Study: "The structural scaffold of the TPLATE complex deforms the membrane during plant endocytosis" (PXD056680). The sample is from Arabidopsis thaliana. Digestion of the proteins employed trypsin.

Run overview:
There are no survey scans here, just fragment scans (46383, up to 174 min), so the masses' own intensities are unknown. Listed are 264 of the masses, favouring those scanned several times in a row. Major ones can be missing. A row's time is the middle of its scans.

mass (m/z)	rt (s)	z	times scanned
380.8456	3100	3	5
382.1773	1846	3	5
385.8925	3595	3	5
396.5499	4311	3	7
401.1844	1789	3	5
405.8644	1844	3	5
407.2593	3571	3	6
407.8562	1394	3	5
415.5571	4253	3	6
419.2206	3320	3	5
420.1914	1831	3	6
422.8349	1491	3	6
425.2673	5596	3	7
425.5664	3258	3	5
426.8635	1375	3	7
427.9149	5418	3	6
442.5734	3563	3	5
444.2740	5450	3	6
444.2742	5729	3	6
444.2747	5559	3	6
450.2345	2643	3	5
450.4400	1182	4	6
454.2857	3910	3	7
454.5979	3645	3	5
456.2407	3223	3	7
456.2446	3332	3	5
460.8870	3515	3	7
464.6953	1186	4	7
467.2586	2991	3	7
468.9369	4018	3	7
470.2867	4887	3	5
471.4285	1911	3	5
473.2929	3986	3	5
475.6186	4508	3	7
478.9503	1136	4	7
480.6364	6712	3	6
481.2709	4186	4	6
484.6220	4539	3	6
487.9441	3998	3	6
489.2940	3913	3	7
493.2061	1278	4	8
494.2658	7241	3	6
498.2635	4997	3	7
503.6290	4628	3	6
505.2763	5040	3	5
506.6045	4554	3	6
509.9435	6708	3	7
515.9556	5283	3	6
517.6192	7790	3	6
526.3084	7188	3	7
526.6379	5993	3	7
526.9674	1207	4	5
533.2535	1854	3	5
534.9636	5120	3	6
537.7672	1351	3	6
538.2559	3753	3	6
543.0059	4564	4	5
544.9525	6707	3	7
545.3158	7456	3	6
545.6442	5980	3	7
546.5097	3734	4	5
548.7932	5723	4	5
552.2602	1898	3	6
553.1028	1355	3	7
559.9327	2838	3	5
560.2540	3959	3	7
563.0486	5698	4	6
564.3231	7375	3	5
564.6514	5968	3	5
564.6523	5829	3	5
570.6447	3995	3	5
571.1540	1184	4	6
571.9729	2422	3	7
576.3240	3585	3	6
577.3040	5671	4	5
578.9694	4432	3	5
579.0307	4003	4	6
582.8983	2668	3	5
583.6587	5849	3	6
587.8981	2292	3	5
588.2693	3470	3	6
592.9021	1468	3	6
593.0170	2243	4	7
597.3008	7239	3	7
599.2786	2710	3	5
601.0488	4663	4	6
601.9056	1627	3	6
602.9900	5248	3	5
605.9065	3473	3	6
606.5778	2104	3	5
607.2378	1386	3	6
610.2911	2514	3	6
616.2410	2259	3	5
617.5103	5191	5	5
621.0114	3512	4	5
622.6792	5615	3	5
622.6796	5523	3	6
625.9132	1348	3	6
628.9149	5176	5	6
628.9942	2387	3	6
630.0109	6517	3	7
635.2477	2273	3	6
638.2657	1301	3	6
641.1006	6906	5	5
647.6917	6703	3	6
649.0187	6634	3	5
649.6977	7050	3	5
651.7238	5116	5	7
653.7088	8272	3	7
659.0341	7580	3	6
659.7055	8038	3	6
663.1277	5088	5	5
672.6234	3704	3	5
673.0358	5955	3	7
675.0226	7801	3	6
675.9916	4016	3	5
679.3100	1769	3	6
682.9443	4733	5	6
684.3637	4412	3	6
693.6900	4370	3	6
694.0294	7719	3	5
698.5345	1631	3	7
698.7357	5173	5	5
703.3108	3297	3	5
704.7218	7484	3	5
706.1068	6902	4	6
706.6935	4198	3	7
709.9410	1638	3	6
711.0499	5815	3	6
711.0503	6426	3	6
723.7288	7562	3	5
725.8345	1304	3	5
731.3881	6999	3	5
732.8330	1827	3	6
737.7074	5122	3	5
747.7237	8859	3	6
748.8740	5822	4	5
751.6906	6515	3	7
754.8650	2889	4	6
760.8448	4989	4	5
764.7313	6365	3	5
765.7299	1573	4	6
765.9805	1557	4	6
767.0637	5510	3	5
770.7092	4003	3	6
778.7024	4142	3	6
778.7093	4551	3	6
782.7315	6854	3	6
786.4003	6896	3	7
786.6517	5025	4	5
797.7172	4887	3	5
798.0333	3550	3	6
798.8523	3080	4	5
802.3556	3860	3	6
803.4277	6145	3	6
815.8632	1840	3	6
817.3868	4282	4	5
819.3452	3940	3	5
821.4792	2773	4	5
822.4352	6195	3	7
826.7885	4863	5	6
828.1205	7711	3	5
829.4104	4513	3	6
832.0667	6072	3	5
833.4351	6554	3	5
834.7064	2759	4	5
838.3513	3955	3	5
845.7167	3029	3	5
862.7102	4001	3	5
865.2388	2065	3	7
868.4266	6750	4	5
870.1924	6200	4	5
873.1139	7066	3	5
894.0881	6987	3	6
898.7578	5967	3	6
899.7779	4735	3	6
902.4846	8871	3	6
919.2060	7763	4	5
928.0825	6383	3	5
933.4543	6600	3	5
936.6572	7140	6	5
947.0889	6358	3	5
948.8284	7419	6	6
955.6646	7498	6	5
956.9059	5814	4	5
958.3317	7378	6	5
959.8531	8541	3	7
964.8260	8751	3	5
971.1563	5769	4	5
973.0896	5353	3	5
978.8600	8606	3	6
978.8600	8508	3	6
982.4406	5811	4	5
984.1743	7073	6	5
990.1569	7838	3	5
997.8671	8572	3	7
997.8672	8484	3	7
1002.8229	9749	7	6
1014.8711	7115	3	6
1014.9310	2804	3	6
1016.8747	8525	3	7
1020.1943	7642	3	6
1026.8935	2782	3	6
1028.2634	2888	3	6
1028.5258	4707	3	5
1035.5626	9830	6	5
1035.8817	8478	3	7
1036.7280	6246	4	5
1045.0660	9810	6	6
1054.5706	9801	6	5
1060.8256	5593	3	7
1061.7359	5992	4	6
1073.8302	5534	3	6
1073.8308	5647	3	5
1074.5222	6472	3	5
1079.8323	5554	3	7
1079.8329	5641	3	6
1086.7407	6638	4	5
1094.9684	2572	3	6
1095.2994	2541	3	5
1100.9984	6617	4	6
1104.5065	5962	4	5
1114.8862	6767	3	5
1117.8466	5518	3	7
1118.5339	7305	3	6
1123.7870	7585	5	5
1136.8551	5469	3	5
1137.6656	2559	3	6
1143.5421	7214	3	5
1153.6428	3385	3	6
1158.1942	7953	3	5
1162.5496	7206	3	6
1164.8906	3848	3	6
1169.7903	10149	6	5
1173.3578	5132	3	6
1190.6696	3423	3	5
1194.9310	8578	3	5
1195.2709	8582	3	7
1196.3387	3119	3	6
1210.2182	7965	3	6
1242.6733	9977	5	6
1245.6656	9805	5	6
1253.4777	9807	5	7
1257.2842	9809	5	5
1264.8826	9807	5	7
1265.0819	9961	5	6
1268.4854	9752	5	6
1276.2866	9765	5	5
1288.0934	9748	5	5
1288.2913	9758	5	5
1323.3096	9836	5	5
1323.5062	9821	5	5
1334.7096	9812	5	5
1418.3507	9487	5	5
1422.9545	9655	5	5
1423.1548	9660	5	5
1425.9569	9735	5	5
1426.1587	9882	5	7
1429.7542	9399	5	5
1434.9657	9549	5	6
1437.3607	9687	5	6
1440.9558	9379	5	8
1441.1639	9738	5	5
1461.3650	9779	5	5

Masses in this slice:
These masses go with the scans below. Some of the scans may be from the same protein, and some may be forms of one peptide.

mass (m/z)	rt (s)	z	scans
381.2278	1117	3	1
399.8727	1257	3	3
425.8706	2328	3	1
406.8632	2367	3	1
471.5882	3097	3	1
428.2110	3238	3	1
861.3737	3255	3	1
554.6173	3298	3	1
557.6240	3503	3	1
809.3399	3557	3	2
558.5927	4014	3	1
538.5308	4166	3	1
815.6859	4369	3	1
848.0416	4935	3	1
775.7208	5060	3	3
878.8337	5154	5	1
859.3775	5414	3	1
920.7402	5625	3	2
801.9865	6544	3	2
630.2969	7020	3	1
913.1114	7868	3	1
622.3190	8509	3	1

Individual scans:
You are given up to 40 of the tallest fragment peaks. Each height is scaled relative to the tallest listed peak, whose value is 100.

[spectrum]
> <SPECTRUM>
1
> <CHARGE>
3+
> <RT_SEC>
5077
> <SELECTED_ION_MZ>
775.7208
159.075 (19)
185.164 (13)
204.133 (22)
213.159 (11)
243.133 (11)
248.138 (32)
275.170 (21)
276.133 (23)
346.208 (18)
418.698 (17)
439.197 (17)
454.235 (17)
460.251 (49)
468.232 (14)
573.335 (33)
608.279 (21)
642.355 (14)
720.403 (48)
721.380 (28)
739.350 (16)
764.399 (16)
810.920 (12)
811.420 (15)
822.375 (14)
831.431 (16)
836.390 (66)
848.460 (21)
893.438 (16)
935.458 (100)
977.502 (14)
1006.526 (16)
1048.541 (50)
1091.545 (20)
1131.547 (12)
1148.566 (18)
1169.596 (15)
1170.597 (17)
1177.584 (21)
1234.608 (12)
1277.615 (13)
Best hit: no confident match

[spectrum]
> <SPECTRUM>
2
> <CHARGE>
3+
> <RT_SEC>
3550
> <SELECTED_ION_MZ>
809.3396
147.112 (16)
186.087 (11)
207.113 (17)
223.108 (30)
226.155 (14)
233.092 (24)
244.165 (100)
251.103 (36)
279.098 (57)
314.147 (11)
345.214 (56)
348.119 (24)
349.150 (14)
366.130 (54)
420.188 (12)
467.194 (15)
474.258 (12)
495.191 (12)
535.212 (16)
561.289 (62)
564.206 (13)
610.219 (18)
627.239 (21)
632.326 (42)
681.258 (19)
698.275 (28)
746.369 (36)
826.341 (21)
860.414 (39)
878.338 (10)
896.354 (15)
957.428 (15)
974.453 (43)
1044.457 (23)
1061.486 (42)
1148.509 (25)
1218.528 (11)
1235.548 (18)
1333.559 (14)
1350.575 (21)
Best hit: YDSFNAQSYDSSSNNNASETPK
How sure: secure
Peaks accounted for:
y1: 147.112
internal NA: 186.087
y2-H2O: 226.155
y2: 244.165
a2: 251.103
b2: 279.098
internal NAQ: 314.147
y3: 345.214
b3-H2O: 348.119
internal SFN: 349.150
b3: 366.130
internal SFNA: 420.188
y4: 474.258
b4-H2O: 495.191
y5: 561.289
b5-NH3: 610.219
b5: 627.239
y6: 632.326
b6-NH3: 681.258
b6: 698.275
y7: 746.369
b7: 826.341
y8: 860.414
y9-NH3: 957.428
y9: 974.453
y10-NH3: 1044.457
y10: 1061.486
y11: 1148.509
y12-NH3: 1218.528
y12: 1235.548
y13-NH3: 1333.559
y13: 1350.575

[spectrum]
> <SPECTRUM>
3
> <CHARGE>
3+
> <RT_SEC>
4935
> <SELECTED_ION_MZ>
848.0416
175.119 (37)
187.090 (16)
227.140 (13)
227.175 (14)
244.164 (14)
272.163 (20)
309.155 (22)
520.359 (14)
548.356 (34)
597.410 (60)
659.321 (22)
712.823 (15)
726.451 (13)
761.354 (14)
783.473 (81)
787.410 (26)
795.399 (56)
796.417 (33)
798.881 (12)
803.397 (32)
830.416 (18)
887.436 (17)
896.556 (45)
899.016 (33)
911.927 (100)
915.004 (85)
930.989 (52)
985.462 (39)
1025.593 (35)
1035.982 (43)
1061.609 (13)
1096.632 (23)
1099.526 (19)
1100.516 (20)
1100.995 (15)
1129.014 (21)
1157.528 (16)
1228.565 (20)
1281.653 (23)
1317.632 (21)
Best hit: GGGGGGETFPERPDEPDC(cam)IYYLR
How sure: probable
Peaks accounted for:
y1: 175.119
y12++: 798.881
y6: 887.436
y14++: 911.927
y15++: 985.462
y16++: 1035.982
y8: 1099.526
y17++: 1100.516
y18++: 1129.014
y19++: 1157.528
y9: 1228.565

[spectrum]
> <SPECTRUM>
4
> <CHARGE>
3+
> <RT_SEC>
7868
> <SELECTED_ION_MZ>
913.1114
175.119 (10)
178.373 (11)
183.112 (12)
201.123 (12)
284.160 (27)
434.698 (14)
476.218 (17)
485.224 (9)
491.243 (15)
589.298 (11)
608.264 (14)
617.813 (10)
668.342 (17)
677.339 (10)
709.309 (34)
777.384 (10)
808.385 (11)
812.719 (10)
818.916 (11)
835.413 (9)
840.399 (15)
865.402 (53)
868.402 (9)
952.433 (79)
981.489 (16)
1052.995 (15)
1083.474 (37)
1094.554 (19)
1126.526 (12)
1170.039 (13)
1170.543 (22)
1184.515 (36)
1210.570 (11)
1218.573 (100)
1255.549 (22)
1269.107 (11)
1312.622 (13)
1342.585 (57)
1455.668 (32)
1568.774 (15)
Best hit: LSTPSFGDLNHLISATMSGVTC(cam)C(cam)LR
How sure: secure
Peaks accounted for:
y1: 175.119
b2-H2O: 183.112
b2: 201.123
b3-H2O: 284.160
y4: 608.264
y5: 709.309
y6: 808.385
y22+++: 812.719
b16-H2O++: 818.916
y7: 865.402
y8: 952.433
y19++: 1052.995
y9: 1083.474
y20++: 1126.526
y21++: 1170.039
y21++ M+1: 1170.543
y10: 1184.515
y22++: 1218.573
y11: 1255.549
y23++: 1269.107
y24++: 1312.622
y12: 1342.585
y13: 1455.668
y14: 1568.774

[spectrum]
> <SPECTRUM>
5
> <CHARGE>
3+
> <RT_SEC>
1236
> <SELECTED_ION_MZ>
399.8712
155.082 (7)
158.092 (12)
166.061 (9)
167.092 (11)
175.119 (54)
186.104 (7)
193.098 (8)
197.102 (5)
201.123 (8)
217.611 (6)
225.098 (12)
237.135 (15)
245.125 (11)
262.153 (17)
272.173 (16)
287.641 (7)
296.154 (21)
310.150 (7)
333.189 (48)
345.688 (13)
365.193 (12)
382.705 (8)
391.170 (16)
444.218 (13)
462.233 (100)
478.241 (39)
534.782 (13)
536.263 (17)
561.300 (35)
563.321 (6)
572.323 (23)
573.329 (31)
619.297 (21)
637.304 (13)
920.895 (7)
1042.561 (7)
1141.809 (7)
Best hit: VHQNGTVEASR
How sure: secure
Peaks accounted for:
y1-NH3: 158.092
y1: 175.119
internal TV: 201.123
b2: 237.135
y2-NH3: 245.125
y2: 262.153
b6-H2O++: 310.150
y3: 333.189
b3: 365.193
y4-H2O: 444.218
y4: 462.233
b5: 536.263
y5: 561.300
b6-H2O: 619.297
b6: 637.304

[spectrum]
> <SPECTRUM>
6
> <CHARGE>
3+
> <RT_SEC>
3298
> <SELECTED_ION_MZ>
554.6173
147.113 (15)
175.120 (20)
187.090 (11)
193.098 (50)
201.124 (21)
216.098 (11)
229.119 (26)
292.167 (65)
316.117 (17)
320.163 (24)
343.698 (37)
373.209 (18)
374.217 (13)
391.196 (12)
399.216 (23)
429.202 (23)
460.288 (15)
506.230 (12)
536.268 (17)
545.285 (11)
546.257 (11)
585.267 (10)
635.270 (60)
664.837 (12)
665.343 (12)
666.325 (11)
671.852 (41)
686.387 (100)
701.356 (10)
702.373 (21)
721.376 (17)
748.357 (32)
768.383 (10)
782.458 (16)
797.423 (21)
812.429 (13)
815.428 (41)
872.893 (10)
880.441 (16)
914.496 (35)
Best hit: (cam)-YVADEIVEPEANKK
How sure: probable
Peaks accounted for:
y1: 147.113
a1: 193.098
internal VE-CO: 201.124
internal VE: 229.119
a2: 292.167
internal ADE: 316.117
b2: 320.163
y6++: 343.698
b3: 391.196
y7-H2O++: 399.216
internal ADEI: 429.202
y4: 460.288
b4: 506.230
b5: 635.270
y12++: 671.852
y6: 686.387
y13++: 721.376
b6: 748.357
y7-H2O: 797.423
y7: 815.428
y8: 914.496

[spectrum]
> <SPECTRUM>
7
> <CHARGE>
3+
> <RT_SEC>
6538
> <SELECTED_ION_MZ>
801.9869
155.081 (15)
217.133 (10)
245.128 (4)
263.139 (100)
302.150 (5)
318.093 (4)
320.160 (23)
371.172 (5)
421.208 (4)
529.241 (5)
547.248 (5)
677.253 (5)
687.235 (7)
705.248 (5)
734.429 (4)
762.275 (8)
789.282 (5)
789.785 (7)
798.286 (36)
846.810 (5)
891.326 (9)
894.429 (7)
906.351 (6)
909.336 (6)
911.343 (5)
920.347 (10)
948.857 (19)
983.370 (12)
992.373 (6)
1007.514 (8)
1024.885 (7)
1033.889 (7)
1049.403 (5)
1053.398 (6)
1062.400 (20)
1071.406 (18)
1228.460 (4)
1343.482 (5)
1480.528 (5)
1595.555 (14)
Best hit: DSDYSHGFGFDDHDPFGSTGPF
How sure: secure
Peaks accounted for:
internal GP: 155.081
y2-H2O: 245.128
y2: 263.139
y3-H2O: 302.150
b3: 318.093
y3: 320.160
y4: 421.208
y6-H2O: 547.248
a6: 677.253
b6-H2O: 687.235
b6: 705.248
b7: 762.275
b14-H2O++: 789.282
b14-H2O++ M+1: 789.785
b14++: 798.286
b15++: 846.810
b8-H2O: 891.326
b8: 909.336
b16-H2O++: 911.343
b16++: 920.347
b17++: 948.857
b18-H2O++: 983.370
b18++: 992.373
b19-H2O++: 1033.889
b20-H2O++: 1062.400
b20++: 1071.406
b11: 1228.460
b12: 1343.482
b13: 1480.528
b14: 1595.555

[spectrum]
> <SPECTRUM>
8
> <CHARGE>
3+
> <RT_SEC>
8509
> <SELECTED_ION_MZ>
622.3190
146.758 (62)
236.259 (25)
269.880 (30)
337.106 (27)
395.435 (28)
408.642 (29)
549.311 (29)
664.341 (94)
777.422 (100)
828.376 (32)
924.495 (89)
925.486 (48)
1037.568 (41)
Best hit: DAEGQDVLLFIDNIFR
How sure: probable
Peaks accounted for:
y4: 549.311
y5: 664.341
y6: 777.422
b8: 828.376
y7: 924.495
y8: 1037.568

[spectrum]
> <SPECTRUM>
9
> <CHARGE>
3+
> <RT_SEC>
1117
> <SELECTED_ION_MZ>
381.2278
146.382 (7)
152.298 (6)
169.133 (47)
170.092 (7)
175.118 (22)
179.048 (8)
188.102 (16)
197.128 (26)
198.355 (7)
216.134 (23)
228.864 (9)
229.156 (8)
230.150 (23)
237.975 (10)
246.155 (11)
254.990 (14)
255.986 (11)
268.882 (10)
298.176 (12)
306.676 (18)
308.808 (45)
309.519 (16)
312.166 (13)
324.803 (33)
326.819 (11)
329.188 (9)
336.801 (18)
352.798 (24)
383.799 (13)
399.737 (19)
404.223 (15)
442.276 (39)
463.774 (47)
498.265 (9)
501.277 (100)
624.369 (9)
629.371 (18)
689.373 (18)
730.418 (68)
Best hit: SKPVTKPSAAR
How sure: secure
Peaks accounted for:
internal PV-CO: 169.133
y1: 175.118
internal PV: 197.128
b2: 216.134
internal TK: 230.150
y2: 246.155
internal PVT: 298.176
y6-NH3++: 306.676
y9+++: 309.519
y4: 404.223
y9++: 463.774
y5: 501.277
b6-NH3: 624.369
y6: 629.371
y7: 730.418

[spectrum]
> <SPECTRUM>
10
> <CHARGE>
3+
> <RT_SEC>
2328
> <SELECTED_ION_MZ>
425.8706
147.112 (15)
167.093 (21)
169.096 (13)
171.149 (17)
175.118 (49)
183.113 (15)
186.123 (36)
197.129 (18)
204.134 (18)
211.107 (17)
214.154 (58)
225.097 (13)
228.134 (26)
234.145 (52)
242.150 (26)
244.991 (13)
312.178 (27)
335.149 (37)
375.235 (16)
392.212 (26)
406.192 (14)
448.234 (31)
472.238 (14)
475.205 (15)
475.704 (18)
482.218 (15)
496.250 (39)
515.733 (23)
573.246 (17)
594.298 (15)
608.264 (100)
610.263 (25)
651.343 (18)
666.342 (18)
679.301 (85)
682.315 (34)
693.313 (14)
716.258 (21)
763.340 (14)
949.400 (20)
Best hit: LNVDAYH(cam)GDSK
How sure: favoured
Peaks accounted for:
y1: 147.112
b2-NH3: 211.107
b2: 228.134
y2: 234.145
y4: 406.192
y8++: 475.205
y8++ M+1: 475.704
y9-H2O++: 515.733
y10-NH3++: 573.246
y6: 763.340
y8: 949.400

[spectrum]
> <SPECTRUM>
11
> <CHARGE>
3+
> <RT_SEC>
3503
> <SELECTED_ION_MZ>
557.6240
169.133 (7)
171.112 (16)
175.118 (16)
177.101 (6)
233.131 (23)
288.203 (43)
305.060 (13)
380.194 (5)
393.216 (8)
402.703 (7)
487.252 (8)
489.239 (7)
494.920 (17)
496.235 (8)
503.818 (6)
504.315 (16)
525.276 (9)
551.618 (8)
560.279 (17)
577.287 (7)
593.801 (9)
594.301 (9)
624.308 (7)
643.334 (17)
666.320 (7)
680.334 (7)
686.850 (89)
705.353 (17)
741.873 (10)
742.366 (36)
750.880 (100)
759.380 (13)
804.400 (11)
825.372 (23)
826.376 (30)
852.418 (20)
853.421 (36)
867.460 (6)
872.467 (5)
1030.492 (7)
Best hit: GLQSVRPEPFAEQGR
How sure: secure
Peaks accounted for:
b2: 171.112
y1: 175.118
y7++: 402.703
y4: 489.239
precursor-H2O+++: 551.618
y5: 560.279
y10++: 593.801
y10++ M+1: 594.301
y11++: 643.334
y12++: 686.850
y13-H2O++: 741.873
y13-NH3++: 742.366
y13++: 750.880
y7: 804.400
b8: 867.460
y9: 1030.492

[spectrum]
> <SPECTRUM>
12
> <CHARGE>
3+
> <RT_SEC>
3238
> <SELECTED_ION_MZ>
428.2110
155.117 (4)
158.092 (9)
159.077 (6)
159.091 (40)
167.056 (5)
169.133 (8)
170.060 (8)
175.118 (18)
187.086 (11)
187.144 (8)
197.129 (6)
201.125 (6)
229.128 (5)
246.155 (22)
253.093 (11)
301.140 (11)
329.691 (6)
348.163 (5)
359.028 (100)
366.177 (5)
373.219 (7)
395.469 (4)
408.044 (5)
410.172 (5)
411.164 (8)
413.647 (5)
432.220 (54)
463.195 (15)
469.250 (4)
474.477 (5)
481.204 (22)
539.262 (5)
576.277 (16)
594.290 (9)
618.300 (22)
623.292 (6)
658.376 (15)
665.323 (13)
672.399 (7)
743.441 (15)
Best hit: EVHDIAWGEAR
How sure: secure
Peaks accounted for:
y1-NH3: 158.092
Imm-W: 159.091
y1: 175.118
a2: 201.125
y2-NH3: 229.128
y2: 246.155
internal HD: 253.093
y5-NH3++: 301.140
b3-H2O: 348.163
b3: 366.177
y4: 432.220
b4-H2O: 463.195
b4: 481.204
b5-H2O: 576.277
b5: 594.290
y5: 618.300
b6: 665.323

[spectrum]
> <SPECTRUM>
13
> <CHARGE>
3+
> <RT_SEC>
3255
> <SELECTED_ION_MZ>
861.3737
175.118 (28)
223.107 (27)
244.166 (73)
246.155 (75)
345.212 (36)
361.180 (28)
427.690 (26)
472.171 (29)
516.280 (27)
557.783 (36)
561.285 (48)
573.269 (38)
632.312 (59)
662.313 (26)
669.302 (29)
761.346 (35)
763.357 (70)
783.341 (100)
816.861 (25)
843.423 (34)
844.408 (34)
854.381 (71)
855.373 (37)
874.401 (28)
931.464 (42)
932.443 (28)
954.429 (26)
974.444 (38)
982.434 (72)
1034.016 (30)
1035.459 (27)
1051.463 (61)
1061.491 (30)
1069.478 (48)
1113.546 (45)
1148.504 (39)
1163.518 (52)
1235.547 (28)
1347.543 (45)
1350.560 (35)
Compared with scan 2, the neutral mass is about 156.10 Da heavier. The peaks in common include scan 2's y2, y3, y5, y9, y10, y11, y12 and y13. Moved by the same mass: scan 2's b5 to 783.341 (b6 here), b6 to 854.381 (b7 here), b7 to 982.434 (b8 here).
Best hit: RYDSFNAQSYDSSSNNNASETPK
How sure: secure
Peaks accounted for:
y2: 244.166
y3: 345.212
b7++: 427.690
y5: 561.285
b5: 669.302
b6: 783.341
b7: 854.381
precursor-H2O+++: 855.373
y9: 974.444
b8: 982.434
b9-H2O: 1051.463
y10: 1061.491
b9: 1069.478
y11: 1148.504
y12: 1235.547
b11: 1347.543
y13: 1350.560

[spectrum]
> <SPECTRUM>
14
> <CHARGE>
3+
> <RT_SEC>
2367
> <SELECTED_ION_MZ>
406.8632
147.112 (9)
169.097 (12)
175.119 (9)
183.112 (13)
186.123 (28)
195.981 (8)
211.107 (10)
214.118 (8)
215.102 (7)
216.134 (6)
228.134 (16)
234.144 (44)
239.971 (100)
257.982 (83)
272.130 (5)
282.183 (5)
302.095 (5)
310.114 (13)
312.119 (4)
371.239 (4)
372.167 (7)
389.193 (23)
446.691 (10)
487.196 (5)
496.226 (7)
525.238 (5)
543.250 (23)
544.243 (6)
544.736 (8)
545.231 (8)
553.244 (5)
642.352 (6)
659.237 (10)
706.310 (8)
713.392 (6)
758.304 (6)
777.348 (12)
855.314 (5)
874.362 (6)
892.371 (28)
Best hit: LNVDAYHGDSK
How sure: secure
Peaks accounted for:
y1: 147.112
b2-NH3: 211.107
y2-H2O: 216.134
b2: 228.134
y2: 234.144
y5++: 272.130
internal HGD: 310.114
internal AYH: 372.167
y8++: 446.691
y9++: 496.226
y5-H2O: 525.238
y5: 543.250
y10-H2O++: 544.243
y10-NH3++: 544.736
y10++: 553.244
y6: 706.310
y7: 777.348
y8-H2O: 874.362
y8: 892.371

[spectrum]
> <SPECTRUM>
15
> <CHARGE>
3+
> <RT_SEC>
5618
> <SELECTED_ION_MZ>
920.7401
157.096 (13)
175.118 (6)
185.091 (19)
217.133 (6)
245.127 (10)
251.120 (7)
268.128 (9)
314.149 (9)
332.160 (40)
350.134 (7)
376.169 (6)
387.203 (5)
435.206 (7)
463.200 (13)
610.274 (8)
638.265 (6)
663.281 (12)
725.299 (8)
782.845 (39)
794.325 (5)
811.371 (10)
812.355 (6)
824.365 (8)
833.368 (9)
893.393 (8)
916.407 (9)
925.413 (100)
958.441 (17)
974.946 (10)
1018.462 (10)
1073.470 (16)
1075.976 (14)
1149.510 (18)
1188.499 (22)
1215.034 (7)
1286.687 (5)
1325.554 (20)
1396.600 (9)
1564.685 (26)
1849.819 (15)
Best hit: SPFMFDSVPSTPAAHDDFSNNSFSR
How sure: secure
Peaks accounted for:
a2: 157.096
y1: 175.118
b2: 185.091
y2-NH3: 245.127
b3-H2O: 314.149
b3: 332.160
internal FDS: 350.134
internal PFM: 376.169
a4: 435.206
b4: 463.200
b5: 610.274
internal PFMFD: 638.265
y11++: 663.281
b6: 725.299
y14++: 782.845
b7-H2O: 794.325
y7: 811.371
y15-H2O++: 824.365
y15++: 833.368
b8-H2O: 893.393
y17-H2O++: 916.407
y17++: 925.413
y8: 958.441
y18++: 974.946
y19++: 1018.462
y9: 1073.470
y21++: 1149.510
y10: 1188.499
y22++: 1215.034
y11: 1325.554
y12: 1396.600
y14: 1564.685
y17: 1849.819

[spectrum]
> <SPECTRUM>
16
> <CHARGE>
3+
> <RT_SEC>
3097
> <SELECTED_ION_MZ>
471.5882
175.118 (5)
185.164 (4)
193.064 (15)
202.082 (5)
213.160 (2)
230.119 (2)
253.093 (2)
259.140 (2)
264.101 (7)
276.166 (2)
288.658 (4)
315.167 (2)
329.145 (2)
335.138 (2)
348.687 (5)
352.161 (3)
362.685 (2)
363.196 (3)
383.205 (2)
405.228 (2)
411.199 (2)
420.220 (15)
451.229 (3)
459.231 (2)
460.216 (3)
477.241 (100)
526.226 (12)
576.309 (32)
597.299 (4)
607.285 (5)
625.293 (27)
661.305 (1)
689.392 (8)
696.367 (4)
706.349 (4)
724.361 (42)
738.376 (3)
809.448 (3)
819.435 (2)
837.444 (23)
Best hit: SSVHDVVLVGGSTR
How sure: secure
Peaks accounted for:
y1: 175.118
internal VL-CO: 185.164
internal GGS: 202.082
internal VL: 213.160
y5-H2O++: 230.119
internal HD: 253.093
y2-NH3: 259.140
y2: 276.166
y6++: 288.658
internal VHD: 352.161
b7++: 362.685
y3: 363.196
a4: 383.205
b4: 411.199
y4: 420.220
internal VHDV: 451.229
y5-H2O: 459.231
y5-NH3: 460.216
y5: 477.241
b5: 526.226
y6: 576.309
a6: 597.299
b6-H2O: 607.285
b6: 625.293
y7: 689.392
a7: 696.367
b7-H2O: 706.349
b7: 724.361
a8: 809.448
b8-H2O: 819.435
b8: 837.444

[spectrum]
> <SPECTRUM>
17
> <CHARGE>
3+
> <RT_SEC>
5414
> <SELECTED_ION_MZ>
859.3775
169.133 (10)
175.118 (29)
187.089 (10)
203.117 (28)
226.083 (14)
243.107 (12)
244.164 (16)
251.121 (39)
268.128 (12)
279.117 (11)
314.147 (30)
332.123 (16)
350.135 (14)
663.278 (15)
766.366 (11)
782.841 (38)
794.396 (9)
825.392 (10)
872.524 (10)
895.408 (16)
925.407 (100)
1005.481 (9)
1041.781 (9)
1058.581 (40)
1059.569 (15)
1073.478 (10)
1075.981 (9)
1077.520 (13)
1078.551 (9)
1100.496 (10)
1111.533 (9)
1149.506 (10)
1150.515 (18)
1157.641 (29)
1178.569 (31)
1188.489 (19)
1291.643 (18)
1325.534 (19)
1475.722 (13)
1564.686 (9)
Against scan 15, this peptide measures about 184.09 Da lighter. The peaks in common include that scan's y9, y10, y11, y11++, y14, y14++, y17++ and y21++. Shifted by that mass: scan 15's b4 to 279.117 (b2 here).
Best hit: FMFDSVPSTPAAHDDFSNNSFSR
How sure: probable
Peaks accounted for:
y1: 175.118
a2: 251.121
b2: 279.117
internal FDS-H2O: 332.123
internal FDS: 350.135
y11++: 663.278
y14++: 782.841
y17++: 925.407
y9: 1073.478
y20++: 1075.981
y21++: 1149.506
y10: 1188.489
y11: 1325.534
y14: 1564.686

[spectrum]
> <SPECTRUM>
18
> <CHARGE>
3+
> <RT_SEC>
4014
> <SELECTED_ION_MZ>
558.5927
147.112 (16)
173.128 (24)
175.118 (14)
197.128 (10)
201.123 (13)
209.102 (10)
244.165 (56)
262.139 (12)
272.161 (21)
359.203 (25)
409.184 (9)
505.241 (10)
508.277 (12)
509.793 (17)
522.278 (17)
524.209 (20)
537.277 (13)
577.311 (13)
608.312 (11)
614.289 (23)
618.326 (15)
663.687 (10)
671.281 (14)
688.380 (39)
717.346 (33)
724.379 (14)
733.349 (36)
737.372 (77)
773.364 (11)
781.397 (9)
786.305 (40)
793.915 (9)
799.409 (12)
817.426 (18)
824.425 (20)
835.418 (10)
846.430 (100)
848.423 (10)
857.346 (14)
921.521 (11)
Best hit: AHAEDFDAEEGELIK
How sure: secure
Peaks accounted for:
y1: 147.112
b2: 209.102
b4: 409.184
b5: 524.209
b6: 671.281
y6: 688.380
y13++: 733.349
b7: 786.305
y7-H2O: 799.409
y7: 817.426
b8: 857.346

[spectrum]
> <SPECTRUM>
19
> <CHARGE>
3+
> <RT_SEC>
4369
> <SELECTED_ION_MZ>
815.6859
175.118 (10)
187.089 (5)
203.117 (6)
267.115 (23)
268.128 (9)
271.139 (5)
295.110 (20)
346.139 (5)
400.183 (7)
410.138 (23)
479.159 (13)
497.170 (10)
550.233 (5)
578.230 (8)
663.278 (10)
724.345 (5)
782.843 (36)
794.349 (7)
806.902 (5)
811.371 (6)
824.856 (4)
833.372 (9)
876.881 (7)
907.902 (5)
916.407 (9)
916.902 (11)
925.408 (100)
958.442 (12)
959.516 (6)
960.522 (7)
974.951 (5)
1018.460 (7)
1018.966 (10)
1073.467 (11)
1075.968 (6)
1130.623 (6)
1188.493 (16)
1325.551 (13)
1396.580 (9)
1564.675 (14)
Relative to scan 17, this peptide measures about 131.07 Da lighter. The peaks in common include that scan's y9, y10, y11, y11++, y14, y14++, y17++ and y20++.
Best hit: M(ox)FDSVPSTPAAHDDFSNNSFSR
How sure: secure
Peaks accounted for:
y1: 175.118
a2: 267.115
b2: 295.110
b3-CH4SO: 346.139
b3: 410.138
b4-H2O: 479.159
b4: 497.170
b5-H2O: 578.230
y11++: 663.278
y6: 724.345
y14++: 782.843
y7-NH3: 794.349
y7: 811.371
y15-NH3++: 824.856
y15++: 833.372
y16++: 876.881
y17-H2O++: 916.407
y17-NH3++: 916.902
y17++: 925.408
y8: 958.442
y18++: 974.951
y19++: 1018.460
y19++ M+1: 1018.966
y9: 1073.467
y20++: 1075.968
y10: 1188.493
y11: 1325.551
y12: 1396.580
y14: 1564.675

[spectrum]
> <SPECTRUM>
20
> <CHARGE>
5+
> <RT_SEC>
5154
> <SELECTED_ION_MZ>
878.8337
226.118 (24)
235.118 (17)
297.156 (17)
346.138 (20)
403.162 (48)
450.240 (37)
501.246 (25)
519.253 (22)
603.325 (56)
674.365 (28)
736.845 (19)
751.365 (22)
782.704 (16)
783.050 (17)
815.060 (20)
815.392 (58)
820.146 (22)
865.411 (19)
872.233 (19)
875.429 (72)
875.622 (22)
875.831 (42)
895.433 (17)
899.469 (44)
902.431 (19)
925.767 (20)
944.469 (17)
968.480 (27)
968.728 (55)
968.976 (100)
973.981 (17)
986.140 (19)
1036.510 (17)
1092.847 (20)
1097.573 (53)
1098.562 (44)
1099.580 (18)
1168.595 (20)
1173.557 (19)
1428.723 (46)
Best hit: QSFGVPPPHVDAPPQPHGLYQSQPHFDPYAPTPQAPAPYR with an M+1 precursor
How sure: uncertain
Peaks accounted for:
internal PQA: 297.156
b3-NH3: 346.138
b4-NH3: 403.162
y8++: 450.240
b5-H2O: 501.246
b5: 519.253
y5: 603.325
y6: 674.365
y8: 899.469
y10: 1097.573
y11: 1168.595
y13: 1428.723

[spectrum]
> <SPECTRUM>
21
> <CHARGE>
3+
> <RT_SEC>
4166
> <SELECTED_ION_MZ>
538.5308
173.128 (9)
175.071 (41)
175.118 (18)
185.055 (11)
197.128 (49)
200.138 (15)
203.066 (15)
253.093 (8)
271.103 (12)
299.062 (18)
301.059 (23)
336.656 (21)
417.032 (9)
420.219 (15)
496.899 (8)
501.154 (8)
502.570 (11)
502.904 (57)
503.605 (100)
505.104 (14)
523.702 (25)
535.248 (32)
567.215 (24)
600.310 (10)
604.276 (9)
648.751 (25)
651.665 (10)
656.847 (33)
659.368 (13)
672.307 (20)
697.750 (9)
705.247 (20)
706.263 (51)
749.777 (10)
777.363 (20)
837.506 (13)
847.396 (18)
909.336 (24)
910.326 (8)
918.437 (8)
Best hit: DSDYSHGFGFDDHD
How sure: secure
Peaks accounted for:
a2: 175.071
b2-H2O: 185.055
b2: 203.066
y2-H2O: 253.093
y2: 271.103
y4: 501.154
y9++: 523.702
y10++: 567.215
y11++: 648.751
b6: 705.247
y12++: 706.263
y13++: 749.777
b8: 909.336

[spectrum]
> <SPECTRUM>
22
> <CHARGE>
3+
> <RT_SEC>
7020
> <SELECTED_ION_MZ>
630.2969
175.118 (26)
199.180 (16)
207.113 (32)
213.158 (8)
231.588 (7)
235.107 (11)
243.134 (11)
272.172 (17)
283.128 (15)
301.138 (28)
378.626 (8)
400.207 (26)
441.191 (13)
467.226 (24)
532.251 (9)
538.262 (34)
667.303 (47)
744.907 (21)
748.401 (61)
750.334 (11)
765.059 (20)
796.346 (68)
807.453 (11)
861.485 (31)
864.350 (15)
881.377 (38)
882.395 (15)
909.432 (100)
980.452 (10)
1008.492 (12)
Best hit: SFDQFANAVLEEAYER
How sure: secure
Peaks accounted for:
y1: 175.118
a2: 207.113
internal VL: 213.158
b2: 235.107
internal LE: 243.134
y3: 467.226
y4: 538.262
y5: 667.303
y6: 796.346
b8-NH3: 864.350
b8: 881.377
y7: 909.432
b9: 980.452
y8: 1008.492

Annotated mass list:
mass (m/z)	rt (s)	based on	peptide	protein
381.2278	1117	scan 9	SKPVTKPSAAR	At1g13730 (Q9LMX6)
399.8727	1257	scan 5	VHQNGTVEASR	At1g13730 (Q9LMX6)
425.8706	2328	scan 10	LNVDAYH(cam)GDSK (uncertain)	EULS3, if the peptide is right
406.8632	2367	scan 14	LNVDAYHGDSK	EULS3
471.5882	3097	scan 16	SSVHDVVLVGGSTR	HSP70-4 (or a close relative)
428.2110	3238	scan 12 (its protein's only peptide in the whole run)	EVHDIAWGEAR	TTG1 (rests on one peptide)
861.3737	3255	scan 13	RYDSFNAQSYDSSSNNNASETPK	Calcium-binding EF hand family protein (A0A654ECX6)
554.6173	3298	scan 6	(cam)-YVADEIVEPEANKK	At1g13730 (Q9LMX6)
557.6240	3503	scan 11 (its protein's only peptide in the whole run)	GLQSVRPEPFAEQGR	ML2 (rests on one peptide)
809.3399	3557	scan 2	YDSFNAQSYDSSSNNNASETPK	Calcium-binding EF hand family protein (A0A654ECX6)
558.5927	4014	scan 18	AHAEDFDAEEGELIK	Emb2734 (A0A178UQ41)
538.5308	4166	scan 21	DSDYSHGFGFDDHD	Calcium-binding EF hand family protein (A0A654ECX6)
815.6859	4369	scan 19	M(ox)FDSVPSTPAAHDDFSNNSFSR	Calcium-binding EF hand family protein (A0A654ECX6)
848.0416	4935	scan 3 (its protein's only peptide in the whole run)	GGGGGGETFPERPDEPDC(cam)IYYLR	At5g18550 (rests on one peptide)
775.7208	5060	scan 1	unknown	-
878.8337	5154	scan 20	QSFGVPPPHVDAPPQPHGLYQSQPHFDPYAPTPQAPAPYR with an M+1 precursor (uncertain)	EULS3, if the peptide is right
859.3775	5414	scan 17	FMFDSVPSTPAAHDDFSNNSFSR	Calcium-binding EF hand family protein (A0A654ECX6)
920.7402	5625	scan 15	SPFMFDSVPSTPAAHDDFSNNSFSR	Calcium-binding EF hand family protein (A0A654ECX6)
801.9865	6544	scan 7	DSDYSHGFGFDDHDPFGSTGPF	Calcium-binding EF hand family protein (A0A654ECX6)
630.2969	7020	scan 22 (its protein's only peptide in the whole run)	SFDQFANAVLEEAYER	LSM1A (rests on one peptide)
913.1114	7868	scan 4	LSTPSFGDLNHLISATMSGVTC(cam)C(cam)LR	TUBB7
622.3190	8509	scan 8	DAEGQDVLLFIDNIFR	At5g08670 (or a close relative)

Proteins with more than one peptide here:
- Scans 2, 7, 13, 15, 17, 19 and 21: 7 peptides of Calcium-binding EF hand family protein (AN1_LOCUS2300, A0A654ECX6). These scans cover residues 1108-1132, 1172-1194 and 1208-1229 of its 1248 residues.
- Scans 5, 6 and 9: 3 peptides of At1g13730 (At1g13730, Q9LMX6). These scans cover residues 131-144, 243-253 and 418-428 of its 428 residues.